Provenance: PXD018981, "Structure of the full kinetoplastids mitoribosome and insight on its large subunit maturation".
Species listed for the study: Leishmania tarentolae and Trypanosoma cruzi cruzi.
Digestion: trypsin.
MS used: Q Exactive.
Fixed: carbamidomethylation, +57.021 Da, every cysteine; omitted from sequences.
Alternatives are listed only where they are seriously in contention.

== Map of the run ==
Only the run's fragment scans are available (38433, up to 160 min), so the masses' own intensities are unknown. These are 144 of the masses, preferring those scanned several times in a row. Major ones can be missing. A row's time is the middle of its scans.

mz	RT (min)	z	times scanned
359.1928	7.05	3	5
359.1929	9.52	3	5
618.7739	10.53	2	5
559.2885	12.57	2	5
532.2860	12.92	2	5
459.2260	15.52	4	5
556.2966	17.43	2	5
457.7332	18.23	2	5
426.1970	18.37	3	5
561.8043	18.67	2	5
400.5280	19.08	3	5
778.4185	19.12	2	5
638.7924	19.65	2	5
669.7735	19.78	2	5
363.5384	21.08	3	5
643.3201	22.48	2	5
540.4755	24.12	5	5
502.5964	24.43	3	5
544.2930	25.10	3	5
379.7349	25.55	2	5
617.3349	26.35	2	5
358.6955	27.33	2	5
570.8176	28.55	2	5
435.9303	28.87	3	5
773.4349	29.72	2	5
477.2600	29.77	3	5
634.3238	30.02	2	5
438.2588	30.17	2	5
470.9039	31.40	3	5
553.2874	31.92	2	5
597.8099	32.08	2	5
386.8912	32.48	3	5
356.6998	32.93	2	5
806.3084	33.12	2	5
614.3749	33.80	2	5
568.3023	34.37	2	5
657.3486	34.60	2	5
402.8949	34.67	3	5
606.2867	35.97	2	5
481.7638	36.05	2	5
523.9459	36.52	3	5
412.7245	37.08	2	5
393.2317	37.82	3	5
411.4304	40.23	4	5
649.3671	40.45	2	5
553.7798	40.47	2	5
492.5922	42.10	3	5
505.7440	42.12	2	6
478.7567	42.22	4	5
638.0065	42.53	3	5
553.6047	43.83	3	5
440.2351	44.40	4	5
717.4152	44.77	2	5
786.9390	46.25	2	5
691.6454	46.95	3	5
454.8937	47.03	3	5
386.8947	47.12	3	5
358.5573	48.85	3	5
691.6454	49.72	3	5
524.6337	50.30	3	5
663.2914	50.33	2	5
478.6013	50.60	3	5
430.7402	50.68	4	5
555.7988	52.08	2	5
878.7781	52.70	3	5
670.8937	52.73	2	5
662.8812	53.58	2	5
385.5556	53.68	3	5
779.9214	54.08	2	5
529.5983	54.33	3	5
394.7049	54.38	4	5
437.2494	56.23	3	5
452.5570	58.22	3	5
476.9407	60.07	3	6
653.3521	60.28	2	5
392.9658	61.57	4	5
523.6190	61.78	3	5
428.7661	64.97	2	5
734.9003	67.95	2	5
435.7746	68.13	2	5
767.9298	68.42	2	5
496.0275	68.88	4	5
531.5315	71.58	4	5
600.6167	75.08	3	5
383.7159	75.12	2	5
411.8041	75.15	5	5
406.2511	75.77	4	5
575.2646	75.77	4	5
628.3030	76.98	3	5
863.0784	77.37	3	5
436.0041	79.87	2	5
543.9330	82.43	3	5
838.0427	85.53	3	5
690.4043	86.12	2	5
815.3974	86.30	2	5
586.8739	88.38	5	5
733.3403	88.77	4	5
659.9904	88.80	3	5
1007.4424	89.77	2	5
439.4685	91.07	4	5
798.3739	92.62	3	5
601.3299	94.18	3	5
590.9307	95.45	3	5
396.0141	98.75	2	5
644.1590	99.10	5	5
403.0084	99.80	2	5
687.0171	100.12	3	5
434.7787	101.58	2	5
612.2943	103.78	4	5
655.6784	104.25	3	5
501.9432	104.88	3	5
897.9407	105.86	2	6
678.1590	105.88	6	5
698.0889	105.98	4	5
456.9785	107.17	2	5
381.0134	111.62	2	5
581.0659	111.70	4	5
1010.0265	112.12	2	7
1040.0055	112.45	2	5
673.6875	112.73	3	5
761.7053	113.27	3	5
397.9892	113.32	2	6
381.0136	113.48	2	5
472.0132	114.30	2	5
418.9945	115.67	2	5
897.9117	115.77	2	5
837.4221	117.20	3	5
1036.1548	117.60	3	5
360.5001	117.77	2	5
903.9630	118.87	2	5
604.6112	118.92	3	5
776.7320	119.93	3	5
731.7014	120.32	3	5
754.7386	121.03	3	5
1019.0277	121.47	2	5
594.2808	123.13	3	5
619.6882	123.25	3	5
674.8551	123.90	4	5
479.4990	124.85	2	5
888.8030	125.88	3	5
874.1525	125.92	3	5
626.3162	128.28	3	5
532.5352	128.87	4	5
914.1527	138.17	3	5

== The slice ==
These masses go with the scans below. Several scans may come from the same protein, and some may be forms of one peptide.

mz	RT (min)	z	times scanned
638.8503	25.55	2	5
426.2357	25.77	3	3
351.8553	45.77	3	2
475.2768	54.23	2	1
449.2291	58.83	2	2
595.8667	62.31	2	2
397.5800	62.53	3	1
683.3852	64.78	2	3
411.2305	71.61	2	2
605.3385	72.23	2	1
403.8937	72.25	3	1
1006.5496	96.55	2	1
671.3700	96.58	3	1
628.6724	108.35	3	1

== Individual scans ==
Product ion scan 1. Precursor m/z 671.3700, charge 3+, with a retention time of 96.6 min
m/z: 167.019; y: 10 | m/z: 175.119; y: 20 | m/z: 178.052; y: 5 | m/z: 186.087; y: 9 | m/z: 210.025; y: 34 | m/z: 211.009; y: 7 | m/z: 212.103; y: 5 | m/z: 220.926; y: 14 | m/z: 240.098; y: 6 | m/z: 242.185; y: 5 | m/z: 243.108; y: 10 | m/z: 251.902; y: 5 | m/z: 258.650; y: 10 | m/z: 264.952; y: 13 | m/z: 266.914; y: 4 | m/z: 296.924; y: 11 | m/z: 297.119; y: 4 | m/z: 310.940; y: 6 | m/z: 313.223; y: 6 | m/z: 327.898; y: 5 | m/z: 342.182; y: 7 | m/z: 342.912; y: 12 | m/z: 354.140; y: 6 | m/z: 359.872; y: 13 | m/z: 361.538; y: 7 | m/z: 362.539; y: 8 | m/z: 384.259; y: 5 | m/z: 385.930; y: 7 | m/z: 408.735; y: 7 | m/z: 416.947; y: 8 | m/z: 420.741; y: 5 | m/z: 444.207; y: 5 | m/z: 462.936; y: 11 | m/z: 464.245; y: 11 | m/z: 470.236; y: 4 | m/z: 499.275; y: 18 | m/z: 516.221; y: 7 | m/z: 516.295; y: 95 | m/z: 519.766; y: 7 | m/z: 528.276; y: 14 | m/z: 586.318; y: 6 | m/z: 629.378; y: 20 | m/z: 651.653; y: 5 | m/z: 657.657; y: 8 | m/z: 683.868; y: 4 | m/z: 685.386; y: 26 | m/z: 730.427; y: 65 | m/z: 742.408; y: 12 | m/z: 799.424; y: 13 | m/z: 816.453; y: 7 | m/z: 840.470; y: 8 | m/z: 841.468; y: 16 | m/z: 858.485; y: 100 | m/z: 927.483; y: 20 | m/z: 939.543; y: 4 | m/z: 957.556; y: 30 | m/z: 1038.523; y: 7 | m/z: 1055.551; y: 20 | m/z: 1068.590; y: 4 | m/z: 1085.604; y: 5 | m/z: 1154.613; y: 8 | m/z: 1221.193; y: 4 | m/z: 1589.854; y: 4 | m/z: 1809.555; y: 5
Fragment assignments: y1 at 175.119 | y4 at 516.295 | y4++ at 258.650 | y5 at 629.378 | y6 at 730.427 | y7 at 858.485 | y8 at 957.556 | y9 at 1085.604 | b2 at 242.185 | b3 at 313.223 | b4 at 384.259 | b6 at 586.318 | b7 at 685.386 | b8 at 742.408 | b9 at 799.424 | b10 at 927.483 | b10++ at 464.245 | b11 at 1055.551 | b11++ at 528.276 | b12 at 1154.613 | y7-H2O at 840.470 | y7-H2O++ at 420.741 | y8-H2O at 939.543 | y9-NH3 at 1068.590 | b11-NH3 at 1038.523 | b11-NH3++ at 519.766 | int(GQ) at 186.087 | int(GGQ) at 243.108 | int(IPM) at 342.182
ID: KLAADSVGGQQVQTIPMIR
Match confidence: very strong, 99%

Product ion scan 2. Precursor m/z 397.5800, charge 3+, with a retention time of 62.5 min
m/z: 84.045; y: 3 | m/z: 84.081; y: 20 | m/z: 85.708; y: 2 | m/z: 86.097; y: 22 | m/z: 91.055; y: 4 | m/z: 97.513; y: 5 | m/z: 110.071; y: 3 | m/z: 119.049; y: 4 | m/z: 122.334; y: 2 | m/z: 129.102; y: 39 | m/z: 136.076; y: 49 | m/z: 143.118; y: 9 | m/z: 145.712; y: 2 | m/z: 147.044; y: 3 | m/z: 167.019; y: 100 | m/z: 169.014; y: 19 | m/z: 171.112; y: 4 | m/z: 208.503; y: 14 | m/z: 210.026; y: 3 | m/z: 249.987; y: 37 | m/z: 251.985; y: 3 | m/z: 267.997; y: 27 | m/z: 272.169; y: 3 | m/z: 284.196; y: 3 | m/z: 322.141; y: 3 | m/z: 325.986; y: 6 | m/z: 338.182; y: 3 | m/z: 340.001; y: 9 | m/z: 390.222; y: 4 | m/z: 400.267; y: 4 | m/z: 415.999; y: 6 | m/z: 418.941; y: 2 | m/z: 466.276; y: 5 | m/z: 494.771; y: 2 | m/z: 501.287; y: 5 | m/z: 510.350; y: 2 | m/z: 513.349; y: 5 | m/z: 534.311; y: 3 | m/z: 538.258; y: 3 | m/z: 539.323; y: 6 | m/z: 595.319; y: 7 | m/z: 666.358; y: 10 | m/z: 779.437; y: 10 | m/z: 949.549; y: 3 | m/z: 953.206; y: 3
Fragment assignments: y3 at 466.276 | y4 at 595.319 | y5 at 666.358 | y6 at 779.437 | y6++ at 390.222 | y8 at 949.549 | y9++ at 539.323 | y1-H2O at 129.102 | int(GIL) at 284.196 | imm(E-H2O) at 84.045 | imm(K-NH3) at 84.081 | imm(L/I) at 86.097 | imm(Y) at 136.076
ID: LKGILAEYRK
Match confidence: very strong, 99%

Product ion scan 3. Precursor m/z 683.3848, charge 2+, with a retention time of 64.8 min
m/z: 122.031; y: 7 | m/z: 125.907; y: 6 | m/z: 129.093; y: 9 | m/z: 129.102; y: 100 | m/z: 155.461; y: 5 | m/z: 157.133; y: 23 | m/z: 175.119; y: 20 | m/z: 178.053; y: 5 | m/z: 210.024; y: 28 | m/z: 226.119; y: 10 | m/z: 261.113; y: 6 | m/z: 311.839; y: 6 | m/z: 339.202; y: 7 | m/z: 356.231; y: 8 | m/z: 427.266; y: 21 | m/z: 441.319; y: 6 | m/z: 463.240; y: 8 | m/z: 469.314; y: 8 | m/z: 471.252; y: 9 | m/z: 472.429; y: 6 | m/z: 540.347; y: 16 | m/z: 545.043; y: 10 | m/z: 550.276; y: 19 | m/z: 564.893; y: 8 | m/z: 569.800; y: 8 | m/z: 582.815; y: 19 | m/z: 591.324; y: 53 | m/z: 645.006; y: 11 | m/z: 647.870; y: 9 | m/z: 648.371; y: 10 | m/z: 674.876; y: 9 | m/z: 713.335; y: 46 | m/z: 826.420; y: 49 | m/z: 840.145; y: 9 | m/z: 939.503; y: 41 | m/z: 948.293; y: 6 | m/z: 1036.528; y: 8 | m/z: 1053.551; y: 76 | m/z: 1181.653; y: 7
Fragment assignments: y1 at 175.119 | y3 at 463.240 | y4 at 550.276 | y5 at 713.335 | y6 at 826.420 | y7 at 939.503 | y8 at 1053.551 | y9 at 1181.653 | y9++ at 591.324 | y10++ at 647.870 | b4 at 427.266 | b5 at 540.347 | y8-NH3 at 1036.528 | y9-NH3++ at 582.815 | a2 at 157.133 | parent-NH3++ at 674.876 | int(LKN) at 356.231 | int(LKNL) at 469.314 | y10++ 13C at 648.371
ID: ALKNLLYSCKR
Match confidence: very strong, 99%

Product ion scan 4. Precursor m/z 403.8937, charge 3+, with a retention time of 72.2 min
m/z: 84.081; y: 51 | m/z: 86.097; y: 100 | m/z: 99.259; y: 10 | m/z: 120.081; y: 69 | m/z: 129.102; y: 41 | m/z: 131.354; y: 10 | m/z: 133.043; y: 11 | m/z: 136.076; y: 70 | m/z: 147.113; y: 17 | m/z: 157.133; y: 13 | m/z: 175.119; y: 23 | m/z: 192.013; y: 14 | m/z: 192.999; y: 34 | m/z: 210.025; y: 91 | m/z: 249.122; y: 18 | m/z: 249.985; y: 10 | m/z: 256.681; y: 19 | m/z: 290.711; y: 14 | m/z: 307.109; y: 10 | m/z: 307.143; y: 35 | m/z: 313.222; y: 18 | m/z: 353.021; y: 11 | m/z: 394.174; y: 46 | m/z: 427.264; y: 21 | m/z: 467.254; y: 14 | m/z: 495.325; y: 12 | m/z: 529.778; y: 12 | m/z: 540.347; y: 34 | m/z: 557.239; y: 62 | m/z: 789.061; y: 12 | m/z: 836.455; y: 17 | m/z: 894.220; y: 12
Relative to scan 3, the neutral mass is about 156.10 Da lighter. Shared peaks include that scan's b4 and b5. Shifted by that mass: scan 3's y3 to 307.143 (y2 here), y4 to 394.174 (y3 here), y5 to 557.239 (y4 here).
Fragment assignments: y1 at 147.113 | y2 at 307.143 | y3 at 394.174 | y4 at 557.239 | b3 at 313.222 | b4 at 427.264 | b5 at 540.347 | y1-H2O at 129.102 | a2 at 157.133 | imm(K-NH3) at 84.081 | imm(L/I) at 86.097 | imm(C(cam)) at 133.043 | imm(Y) at 136.076
ID: ALKNLLYSCK
Match confidence: very strong, 99%

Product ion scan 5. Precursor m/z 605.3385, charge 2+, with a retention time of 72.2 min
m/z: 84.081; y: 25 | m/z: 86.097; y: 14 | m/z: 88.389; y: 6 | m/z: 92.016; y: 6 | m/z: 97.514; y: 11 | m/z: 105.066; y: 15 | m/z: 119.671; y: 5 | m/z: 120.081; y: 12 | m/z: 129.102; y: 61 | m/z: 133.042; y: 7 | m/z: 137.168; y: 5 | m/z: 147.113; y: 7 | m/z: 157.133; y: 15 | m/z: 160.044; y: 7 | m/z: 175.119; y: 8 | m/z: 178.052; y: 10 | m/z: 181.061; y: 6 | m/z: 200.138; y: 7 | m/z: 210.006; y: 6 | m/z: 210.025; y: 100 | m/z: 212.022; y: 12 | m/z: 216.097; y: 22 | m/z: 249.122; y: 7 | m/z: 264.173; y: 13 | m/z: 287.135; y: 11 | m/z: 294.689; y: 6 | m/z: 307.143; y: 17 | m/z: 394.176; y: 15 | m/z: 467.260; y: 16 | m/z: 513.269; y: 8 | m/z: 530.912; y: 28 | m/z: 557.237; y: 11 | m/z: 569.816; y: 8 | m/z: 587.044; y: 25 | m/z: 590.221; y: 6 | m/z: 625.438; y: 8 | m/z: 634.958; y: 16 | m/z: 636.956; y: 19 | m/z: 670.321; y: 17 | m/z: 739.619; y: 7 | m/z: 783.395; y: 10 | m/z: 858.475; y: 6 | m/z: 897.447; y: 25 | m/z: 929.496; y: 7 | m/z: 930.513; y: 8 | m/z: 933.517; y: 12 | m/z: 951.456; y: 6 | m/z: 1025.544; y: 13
The same neutral mass as scan 4, in a different charge state and at about the same time. Shared peaks include scan 4's y1, y2, y3 and y4.
Fragment assignments: y1 at 147.113 | y2 at 307.143 | y3 at 394.176 | y4 at 557.237 | y5 at 670.321 | y7 at 897.447 | y8 at 1025.544 | y8++ at 513.269 | y9++ at 569.816 | y1-H2O at 129.102 | a2 at 157.133 | imm(K-NH3) at 84.081 | imm(L/I) at 86.097 | imm(C(cam)) at 133.042
ID: ALKNLLYSCK
Match confidence: very strong, 99%

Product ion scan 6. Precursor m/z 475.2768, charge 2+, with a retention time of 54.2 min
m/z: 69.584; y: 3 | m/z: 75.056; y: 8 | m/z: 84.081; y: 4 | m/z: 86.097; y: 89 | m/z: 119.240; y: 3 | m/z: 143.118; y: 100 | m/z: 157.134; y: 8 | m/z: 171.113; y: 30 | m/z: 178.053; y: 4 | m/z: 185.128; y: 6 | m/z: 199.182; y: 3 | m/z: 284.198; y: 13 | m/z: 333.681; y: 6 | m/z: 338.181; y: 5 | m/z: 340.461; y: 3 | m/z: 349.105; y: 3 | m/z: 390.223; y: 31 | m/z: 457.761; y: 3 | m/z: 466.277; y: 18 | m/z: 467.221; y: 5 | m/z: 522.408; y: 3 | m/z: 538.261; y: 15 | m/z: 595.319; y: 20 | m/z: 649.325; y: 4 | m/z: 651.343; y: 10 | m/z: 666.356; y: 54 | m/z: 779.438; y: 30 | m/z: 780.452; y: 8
Compared with scan 2, this peptide measures about 241.18 Da lighter. Recurring here: scan 2's y3, y4, y5, y6 and y6++.
Fragment assignments: y3 at 466.277 | y4 at 595.319 | y5 at 666.356 | y5++ at 333.681 | y6 at 779.438 | y6++ at 390.223 | b2 at 171.113 | b3 at 284.198 | y5-NH3 at 649.325 | a2 at 143.118 | int(LA-CO) at 157.134 | int(LA) at 185.128 | imm(K-NH3) at 84.081 | imm(L/I) at 86.097
ID: GILAEYRK
Match confidence: very strong, 98%

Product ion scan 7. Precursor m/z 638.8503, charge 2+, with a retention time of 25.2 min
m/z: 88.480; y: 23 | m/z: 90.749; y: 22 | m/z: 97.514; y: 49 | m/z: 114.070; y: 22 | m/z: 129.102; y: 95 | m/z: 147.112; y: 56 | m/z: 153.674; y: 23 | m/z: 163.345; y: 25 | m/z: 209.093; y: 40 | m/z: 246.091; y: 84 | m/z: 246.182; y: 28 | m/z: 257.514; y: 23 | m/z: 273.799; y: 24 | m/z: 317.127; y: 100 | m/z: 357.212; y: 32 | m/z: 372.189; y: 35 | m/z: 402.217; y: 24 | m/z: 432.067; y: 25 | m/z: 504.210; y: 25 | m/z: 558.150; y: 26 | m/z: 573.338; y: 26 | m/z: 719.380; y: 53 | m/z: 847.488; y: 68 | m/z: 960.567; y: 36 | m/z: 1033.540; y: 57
Fragment assignments: y1 at 147.112 | y2 at 246.182 | y7 at 847.488 | y8 at 960.567 | y10++ at 573.338 | b2 at 246.091 | b3 at 317.127 | y1-H2O at 129.102 | y3-H2O at 357.212
ID: MNAIKSEKEVK
Match confidence: very strong, 99%

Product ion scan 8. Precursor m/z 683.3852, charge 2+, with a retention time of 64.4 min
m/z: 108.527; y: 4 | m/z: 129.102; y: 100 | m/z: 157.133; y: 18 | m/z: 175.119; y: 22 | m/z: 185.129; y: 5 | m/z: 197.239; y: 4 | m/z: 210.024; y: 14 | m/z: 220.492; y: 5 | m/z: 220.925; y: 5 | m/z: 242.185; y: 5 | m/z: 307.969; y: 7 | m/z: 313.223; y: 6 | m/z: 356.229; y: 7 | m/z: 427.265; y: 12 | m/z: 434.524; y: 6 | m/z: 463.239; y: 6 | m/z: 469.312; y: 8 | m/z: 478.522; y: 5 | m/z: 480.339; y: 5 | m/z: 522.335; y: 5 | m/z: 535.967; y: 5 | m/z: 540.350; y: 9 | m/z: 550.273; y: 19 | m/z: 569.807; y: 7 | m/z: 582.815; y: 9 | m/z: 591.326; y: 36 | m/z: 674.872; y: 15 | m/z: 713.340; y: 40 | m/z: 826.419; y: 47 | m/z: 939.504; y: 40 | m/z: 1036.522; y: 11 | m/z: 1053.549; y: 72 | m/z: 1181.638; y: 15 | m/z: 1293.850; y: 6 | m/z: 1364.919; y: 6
Same precursor as scan 3 and at about the same time. The peaks in common include scan 3's y3, y4, y5, y6, y7, y8, y9 and y9++.
Fragment assignments: y1 at 175.119 | y3 at 463.239 | y4 at 550.273 | y5 at 713.340 | y6 at 826.419 | y7 at 939.504 | y8 at 1053.549 | y9 at 1181.638 | y9++ at 591.326 | b2 at 185.129 | b3 at 313.223 | b4 at 427.265 | b5 at 540.350 | y8-NH3 at 1036.522 | y9-NH3++ at 582.815 | b5-H2O at 522.335 | a2 at 157.133 | parent-NH3++ at 674.872 | int(LK) at 242.185 | int(LKN) at 356.229 | int(LKNL) at 469.312
ID: ALKNLLYSCKR
Match confidence: very strong, 99%

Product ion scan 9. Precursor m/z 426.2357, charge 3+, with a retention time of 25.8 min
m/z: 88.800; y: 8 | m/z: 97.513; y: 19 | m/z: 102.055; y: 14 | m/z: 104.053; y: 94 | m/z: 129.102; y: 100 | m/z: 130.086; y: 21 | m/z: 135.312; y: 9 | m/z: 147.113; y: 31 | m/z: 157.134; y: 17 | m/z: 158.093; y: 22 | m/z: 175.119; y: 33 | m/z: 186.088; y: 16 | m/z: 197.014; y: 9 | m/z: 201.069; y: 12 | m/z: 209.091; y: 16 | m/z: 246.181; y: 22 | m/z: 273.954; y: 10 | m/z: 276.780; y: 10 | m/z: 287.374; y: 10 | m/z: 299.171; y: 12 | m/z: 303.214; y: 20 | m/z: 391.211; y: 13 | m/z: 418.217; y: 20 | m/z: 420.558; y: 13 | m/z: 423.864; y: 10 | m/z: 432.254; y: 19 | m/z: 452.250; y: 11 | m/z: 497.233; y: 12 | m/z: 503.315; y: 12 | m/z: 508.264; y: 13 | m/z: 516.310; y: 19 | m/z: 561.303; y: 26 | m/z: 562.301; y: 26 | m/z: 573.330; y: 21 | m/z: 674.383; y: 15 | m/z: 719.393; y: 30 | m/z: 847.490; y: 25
Same neutral mass as scan 7, in a different charge state. Recurring here: that scan's y1, y2, y7 and y10++.
Fragment assignments: y1 at 147.113 | y2 at 246.181 | y4 at 503.315 | y6 at 719.393 | y7 at 847.490 | y9++ at 516.310 | y10++ at 573.330 | y1-H2O at 129.102 | y1-NH3 at 130.086 | parent-NH3+++ at 420.558 | int(NAI) at 299.171 | imm(E) at 102.055 | imm(M) at 104.053
ID: MNAIKSEKEVK
Match confidence: very strong, 99%

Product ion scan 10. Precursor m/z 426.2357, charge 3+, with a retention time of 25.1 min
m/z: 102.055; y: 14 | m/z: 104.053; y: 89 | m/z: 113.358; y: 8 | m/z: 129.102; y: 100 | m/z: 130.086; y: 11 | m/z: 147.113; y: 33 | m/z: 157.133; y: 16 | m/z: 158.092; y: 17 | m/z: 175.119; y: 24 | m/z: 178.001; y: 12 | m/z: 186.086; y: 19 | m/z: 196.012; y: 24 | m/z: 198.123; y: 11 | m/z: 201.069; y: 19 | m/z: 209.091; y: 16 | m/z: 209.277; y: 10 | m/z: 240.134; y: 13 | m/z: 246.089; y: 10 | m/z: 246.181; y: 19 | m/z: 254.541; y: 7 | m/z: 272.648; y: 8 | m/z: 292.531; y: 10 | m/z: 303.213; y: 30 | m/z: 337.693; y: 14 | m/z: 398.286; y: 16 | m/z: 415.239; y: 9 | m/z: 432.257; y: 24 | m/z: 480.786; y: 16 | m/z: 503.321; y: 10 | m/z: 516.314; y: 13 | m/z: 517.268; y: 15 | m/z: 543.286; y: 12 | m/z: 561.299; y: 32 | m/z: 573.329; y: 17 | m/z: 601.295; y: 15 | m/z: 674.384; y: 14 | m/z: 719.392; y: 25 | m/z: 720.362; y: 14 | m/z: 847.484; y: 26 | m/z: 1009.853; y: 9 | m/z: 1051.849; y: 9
The same precursor as scan 9. Recurring here: scan 9's y1, y2, y4, y6, y7, y9++ and y10++.
Fragment assignments: y1 at 147.113 | y2 at 246.181 | y4 at 503.321 | y6 at 719.392 | y7 at 847.484 | y8++ at 480.786 | y9++ at 516.314 | y10++ at 573.329 | b2 at 246.089 | y1-H2O at 129.102 | y1-NH3 at 130.086 | y7-H2O++ at 415.239 | imm(E) at 102.055 | imm(M) at 104.053
ID: MNAIKSEKEVK
Match confidence: very strong, 99%
Looks chimeric with: NKETGALEEKR/3 at m/z 425.56, with y1 at 175.119 | y2 at 303.213 | y3 at 432.257 | y4 at 561.299 | b6 at 601.295 | y5 at 674.384

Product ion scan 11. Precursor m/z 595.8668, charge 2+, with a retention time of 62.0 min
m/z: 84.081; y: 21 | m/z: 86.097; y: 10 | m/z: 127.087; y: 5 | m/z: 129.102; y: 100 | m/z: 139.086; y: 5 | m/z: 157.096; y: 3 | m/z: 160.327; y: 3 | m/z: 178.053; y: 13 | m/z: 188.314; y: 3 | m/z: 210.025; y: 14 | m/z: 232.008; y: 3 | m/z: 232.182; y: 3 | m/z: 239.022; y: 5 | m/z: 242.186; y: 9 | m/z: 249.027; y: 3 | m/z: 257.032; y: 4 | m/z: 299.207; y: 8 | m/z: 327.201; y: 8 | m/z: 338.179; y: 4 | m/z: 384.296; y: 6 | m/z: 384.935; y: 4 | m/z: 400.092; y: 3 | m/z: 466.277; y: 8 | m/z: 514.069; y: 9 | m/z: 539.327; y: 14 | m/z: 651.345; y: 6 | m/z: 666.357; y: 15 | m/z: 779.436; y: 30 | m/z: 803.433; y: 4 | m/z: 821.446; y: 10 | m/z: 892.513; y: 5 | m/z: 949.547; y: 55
Same neutral mass as scan 2, at another charge. Shared peaks include that scan's y3, y5, y6, y8 and y9++.
Fragment assignments: y3 at 466.277 | y5 at 666.357 | y6 at 779.436 | y8 at 949.547 | y9++ at 539.327 | b2 at 242.186 | b3 at 299.207 | y1-H2O at 129.102 | imm(K-NH3) at 84.081 | imm(L/I) at 86.097
ID: LKGILAEYRK
Match confidence: very strong, 99%

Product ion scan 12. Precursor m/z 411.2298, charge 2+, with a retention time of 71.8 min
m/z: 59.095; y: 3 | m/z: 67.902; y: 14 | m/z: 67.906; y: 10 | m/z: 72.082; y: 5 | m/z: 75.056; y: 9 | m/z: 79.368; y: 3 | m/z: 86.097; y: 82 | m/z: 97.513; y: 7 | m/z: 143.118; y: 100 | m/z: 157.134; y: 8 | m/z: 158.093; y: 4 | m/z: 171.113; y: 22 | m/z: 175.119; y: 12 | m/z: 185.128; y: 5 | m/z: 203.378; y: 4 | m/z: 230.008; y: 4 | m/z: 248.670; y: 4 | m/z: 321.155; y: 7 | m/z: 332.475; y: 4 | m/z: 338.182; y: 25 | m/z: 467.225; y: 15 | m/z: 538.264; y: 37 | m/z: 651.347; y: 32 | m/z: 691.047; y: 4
Against scan 6, this peptide measures about 128.09 Da lighter. The peaks in common include scan 6's b2. Moved by the same mass: that scan's y3 to 338.182 (y2 here), y4 to 467.225 (y3 here), y5 to 538.264 (y4 here), y6 to 651.347 (y5 here).
Fragment assignments: y1 at 175.119 | y2 at 338.182 | y3 at 467.225 | y4 at 538.264 | y5 at 651.347 | b2 at 171.113 | y1-NH3 at 158.093 | y2-NH3 at 321.155 | a2 at 143.118 | int(LA-CO) at 157.134 | int(LA) at 185.128 | imm(L/I) at 86.097
ID: GILAEYR
Match confidence: very strong, 99%

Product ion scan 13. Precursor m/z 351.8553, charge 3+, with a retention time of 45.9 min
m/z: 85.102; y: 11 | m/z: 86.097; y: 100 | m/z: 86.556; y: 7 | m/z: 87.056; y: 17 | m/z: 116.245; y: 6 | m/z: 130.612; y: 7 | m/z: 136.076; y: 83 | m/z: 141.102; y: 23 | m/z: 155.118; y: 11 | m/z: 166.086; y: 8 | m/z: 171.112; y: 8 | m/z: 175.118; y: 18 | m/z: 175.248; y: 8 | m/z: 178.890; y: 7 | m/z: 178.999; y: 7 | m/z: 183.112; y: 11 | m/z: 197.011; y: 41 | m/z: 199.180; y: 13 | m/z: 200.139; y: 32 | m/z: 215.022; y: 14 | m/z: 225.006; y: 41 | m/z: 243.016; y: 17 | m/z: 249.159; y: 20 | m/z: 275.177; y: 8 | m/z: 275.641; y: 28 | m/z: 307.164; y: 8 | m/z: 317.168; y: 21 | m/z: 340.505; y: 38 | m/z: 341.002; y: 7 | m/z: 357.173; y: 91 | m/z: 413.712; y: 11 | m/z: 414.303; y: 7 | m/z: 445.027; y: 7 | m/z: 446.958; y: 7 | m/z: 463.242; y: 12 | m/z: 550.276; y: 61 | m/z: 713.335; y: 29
Relative to scan 3, the neutral mass is about 312.21 Da lighter. Shared peaks include that scan's y1, y3, y4 and y5.
Fragment assignments: y1 at 175.118 | y3 at 463.242 | y4 at 550.276 | y4++ at 275.641 | y5 at 713.335 | y5++ at 357.173 | y6++ at 413.712 | a1 at 87.056 | a2 at 200.139 | imm(L/I) at 86.097 | imm(Y) at 136.076
ID: NLLYSCKR
Match confidence: very strong, 99%

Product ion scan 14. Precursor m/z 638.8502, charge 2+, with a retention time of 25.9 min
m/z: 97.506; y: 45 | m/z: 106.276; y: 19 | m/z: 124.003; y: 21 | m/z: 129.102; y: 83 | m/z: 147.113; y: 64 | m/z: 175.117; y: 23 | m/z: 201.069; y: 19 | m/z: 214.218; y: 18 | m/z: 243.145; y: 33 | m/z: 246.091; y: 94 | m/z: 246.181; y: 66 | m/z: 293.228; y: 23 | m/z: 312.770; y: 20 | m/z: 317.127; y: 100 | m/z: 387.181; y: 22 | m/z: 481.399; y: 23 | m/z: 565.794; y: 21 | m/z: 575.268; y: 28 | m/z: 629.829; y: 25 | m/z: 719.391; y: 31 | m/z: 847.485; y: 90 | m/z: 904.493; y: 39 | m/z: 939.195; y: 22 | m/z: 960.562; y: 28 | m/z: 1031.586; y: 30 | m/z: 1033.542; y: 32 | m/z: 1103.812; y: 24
The same precursor as scan 7. Recurring here: that scan's b2, b3, y1, y2, y7 and y8.
Fragment assignments: y1 at 147.113 | y2 at 246.181 | y6 at 719.391 | y7 at 847.485 | y8 at 960.562 | b2 at 246.091 | b3 at 317.127 | b10++ at 565.794 | y1-H2O at 129.102
ID: MNAIKSEKEVK
Match confidence: very strong, 99%

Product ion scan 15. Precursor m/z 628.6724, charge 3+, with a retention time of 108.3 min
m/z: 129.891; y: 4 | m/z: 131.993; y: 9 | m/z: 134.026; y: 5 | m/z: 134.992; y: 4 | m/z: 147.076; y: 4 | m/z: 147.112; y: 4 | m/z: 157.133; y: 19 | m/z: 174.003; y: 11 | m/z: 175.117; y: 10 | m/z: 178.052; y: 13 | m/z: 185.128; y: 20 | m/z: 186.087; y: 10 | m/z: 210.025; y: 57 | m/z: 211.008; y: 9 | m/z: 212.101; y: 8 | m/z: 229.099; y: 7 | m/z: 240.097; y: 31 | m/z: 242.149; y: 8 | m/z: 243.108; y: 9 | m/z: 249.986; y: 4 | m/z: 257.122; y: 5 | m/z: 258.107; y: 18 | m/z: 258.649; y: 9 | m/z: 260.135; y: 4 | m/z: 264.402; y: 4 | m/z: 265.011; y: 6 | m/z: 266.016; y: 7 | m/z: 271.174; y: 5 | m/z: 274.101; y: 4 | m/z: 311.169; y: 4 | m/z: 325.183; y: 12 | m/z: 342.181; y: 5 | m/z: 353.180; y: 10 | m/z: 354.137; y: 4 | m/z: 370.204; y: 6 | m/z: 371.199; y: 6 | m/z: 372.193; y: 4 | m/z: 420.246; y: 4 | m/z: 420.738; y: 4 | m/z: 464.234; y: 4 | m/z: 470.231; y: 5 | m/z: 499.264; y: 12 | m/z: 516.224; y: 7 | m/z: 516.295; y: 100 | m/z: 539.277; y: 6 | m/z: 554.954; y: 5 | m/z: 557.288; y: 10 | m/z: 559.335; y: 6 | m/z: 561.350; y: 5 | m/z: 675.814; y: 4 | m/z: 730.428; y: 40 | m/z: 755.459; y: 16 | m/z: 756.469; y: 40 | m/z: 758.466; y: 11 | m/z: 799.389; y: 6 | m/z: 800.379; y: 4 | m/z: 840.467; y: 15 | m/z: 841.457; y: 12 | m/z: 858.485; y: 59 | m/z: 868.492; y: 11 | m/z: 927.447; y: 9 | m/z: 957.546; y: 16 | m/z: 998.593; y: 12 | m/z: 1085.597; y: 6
Relative to scan 1, the neutral mass is about 128.09 Da lighter. Shared peaks include that scan's y1, y4, y4++, y6, y7, y8 and y9. Moved by the same mass: that scan's b3 to 185.128 (b2 here), b7 to 557.288 (b6 here), b10 to 799.389 (b9 here), b11 to 927.447 (b10 here).
Fragment assignments: y1 at 175.117 | y4 at 516.295 | y4++ at 258.649 | y6 at 730.428 | y7 at 858.485 | y8 at 957.546 | y9 at 1085.597 | b2 at 185.128 | b4 at 371.199 | b6 at 557.288 | b9 at 799.389 | b10 at 927.447 | y2-NH3 at 271.174 | y4-NH3 at 499.264 | y7-H2O at 840.467 | y7-NH3 at 841.457 | y7-H2O++ at 420.738 | b4-H2O at 353.180 | b6-H2O at 539.277 | a2 at 157.133 | int(GQ) at 186.087 | int(PM) at 229.099 | int(GGQ) at 243.108 | int(QQ) at 257.122 | int(AAD) at 258.107 | int(ADS) at 274.101 | int(IPM) at 342.181
ID: LAADSVGGQQVQTIPMIR
Match confidence: very strong, 99%

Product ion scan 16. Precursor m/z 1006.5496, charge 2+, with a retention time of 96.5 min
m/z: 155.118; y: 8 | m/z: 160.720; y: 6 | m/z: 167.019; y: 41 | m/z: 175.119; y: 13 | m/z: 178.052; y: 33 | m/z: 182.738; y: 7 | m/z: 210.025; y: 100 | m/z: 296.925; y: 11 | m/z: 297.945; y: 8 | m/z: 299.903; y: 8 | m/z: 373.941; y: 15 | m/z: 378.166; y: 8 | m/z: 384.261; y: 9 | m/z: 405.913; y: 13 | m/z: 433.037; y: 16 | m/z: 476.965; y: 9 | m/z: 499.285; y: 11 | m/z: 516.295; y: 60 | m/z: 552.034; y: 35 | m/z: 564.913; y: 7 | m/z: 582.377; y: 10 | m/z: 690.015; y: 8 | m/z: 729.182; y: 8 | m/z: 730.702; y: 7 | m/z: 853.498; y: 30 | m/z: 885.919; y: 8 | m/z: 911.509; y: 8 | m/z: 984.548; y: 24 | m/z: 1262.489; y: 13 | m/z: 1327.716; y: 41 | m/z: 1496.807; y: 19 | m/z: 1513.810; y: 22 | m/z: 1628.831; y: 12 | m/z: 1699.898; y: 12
Same neutral mass as scan 1, at another charge and at about the same time. The peaks in common include that scan's b4, y1 and y4.
Fragment assignments: y1 at 175.119 | y4 at 516.295 | y12 at 1327.716 | y14 at 1513.810 | y15 at 1628.831 | y16 at 1699.898 | b4 at 384.261 | b5 at 499.285 | b15 at 1496.807
ID: KLAADSVGGQQVQTIPMIR
Match confidence: strong, 90%

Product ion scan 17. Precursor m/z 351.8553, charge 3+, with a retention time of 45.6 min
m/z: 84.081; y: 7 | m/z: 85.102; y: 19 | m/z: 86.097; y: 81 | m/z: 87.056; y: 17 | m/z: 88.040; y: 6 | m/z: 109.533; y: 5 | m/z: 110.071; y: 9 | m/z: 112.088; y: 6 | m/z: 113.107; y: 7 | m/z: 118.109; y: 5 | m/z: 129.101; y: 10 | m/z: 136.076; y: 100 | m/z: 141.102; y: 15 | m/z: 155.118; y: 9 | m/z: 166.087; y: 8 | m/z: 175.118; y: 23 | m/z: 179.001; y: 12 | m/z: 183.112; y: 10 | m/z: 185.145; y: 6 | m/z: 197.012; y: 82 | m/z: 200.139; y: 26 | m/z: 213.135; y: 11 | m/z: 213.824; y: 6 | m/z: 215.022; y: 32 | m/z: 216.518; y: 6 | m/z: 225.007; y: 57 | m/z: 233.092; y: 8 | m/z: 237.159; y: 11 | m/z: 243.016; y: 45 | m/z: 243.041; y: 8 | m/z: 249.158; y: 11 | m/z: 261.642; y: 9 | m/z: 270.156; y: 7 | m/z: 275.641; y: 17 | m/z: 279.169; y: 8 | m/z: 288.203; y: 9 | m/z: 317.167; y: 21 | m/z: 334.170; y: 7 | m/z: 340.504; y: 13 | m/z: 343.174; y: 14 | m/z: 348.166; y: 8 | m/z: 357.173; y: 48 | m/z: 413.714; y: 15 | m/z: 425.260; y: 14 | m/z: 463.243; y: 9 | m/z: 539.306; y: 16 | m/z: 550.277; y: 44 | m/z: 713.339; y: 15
Same precursor as scan 13 and at about the same time. Recurring here: scan 13's y1, y3, y4, y4++, y5, y5++ and y6++.
Fragment assignments: y1 at 175.118 | y3 at 463.243 | y4 at 550.277 | y4++ at 275.641 | y5 at 713.339 | y5++ at 357.173 | y6++ at 413.714 | y5-H2O++ at 348.166 | a1 at 87.056 | a2 at 200.139 | imm(K-NH3) at 84.081 | imm(L/I) at 86.097 | imm(R-NH3) at 112.088 | imm(Y) at 136.076
ID: NLLYSCKR
Match confidence: very strong, 99%

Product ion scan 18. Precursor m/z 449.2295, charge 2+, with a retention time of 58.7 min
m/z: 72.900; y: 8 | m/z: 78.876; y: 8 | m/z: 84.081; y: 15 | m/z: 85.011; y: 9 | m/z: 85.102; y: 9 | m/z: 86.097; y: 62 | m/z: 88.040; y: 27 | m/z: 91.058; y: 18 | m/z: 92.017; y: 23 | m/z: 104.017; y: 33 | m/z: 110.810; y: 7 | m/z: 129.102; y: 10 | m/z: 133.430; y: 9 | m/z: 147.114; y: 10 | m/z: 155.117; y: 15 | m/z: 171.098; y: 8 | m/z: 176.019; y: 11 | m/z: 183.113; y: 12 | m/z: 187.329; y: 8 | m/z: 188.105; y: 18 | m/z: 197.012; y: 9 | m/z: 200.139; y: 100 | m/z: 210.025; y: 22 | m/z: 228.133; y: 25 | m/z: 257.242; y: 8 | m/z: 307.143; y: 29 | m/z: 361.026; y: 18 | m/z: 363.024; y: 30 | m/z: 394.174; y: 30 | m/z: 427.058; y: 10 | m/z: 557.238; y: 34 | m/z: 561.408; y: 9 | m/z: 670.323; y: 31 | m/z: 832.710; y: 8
Relative to scan 13, this peptide measures about 156.10 Da lighter. Shifted by that mass: scan 13's y3 to 307.143 (y2 here), y4 to 394.174 (y3 here), y5 to 557.238 (y4 here).
Fragment assignments: y1 at 147.114 | y2 at 307.143 | y3 at 394.174 | y4 at 557.238 | y5 at 670.323 | b2 at 228.133 | y1-H2O at 129.102 | a2 at 200.139 | imm(K-NH3) at 84.081 | imm(L/I) at 86.097
ID: NLLYSCK
Match confidence: very strong, 99%

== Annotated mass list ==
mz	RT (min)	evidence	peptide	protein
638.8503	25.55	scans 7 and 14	MNAIKSEKEVK	Putative ATP synthase F1, alpha subunit (A0A2V2V3X2)
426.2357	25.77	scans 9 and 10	MNAIKSEKEVK	Putative ATP synthase F1, alpha subunit (A0A2V2V3X2)
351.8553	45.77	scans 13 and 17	NLLYSCKR	Putative ATP synthase F1, alpha subunit (A0A2V2V3X2)
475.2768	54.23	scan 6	GILAEYRK	Putative ATP synthase F1, alpha subunit (A0A2V2V3X2)
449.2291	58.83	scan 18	NLLYSCK	Putative ATP synthase F1, alpha subunit (A0A2V2V3X2)
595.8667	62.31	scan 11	LKGILAEYRK	Putative ATP synthase F1, alpha subunit (A0A2V2V3X2)
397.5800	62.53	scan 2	LKGILAEYRK	Putative ATP synthase F1, alpha subunit (A0A2V2V3X2)
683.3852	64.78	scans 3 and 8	ALKNLLYSCKR	Putative ATP synthase F1, alpha subunit (A0A2V2V3X2)
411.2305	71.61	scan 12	GILAEYR	Putative ATP synthase F1, alpha subunit (A0A2V2V3X2)
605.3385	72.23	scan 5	ALKNLLYSCK	Putative ATP synthase F1, alpha subunit (A0A2V2V3X2)
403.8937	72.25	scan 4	ALKNLLYSCK	Putative ATP synthase F1, alpha subunit (A0A2V2V3X2)
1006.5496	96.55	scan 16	KLAADSVGGQQVQTIPMIR	Putative ATP synthase F1, alpha subunit (A0A2V2V3X2)
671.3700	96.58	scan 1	KLAADSVGGQQVQTIPMIR	Putative ATP synthase F1, alpha subunit (A0A2V2V3X2)
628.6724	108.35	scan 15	LAADSVGGQQVQTIPMIR	Putative ATP synthase F1, alpha subunit (A0A2V2V3X2)

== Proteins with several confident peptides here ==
- Scans 1, 2, 3, 4, 5, 6, 7, 8, 9, 10, 11, 12, 13, 14, 15, 16, 17 and 18: 10 peptides of Putative ATP synthase F1, alpha subunit (C4B63_56g34, A0A2V2V3X2, Trypanosoma cruzi). These scans cover residues 421-448 and 555-576 of its 578 residues.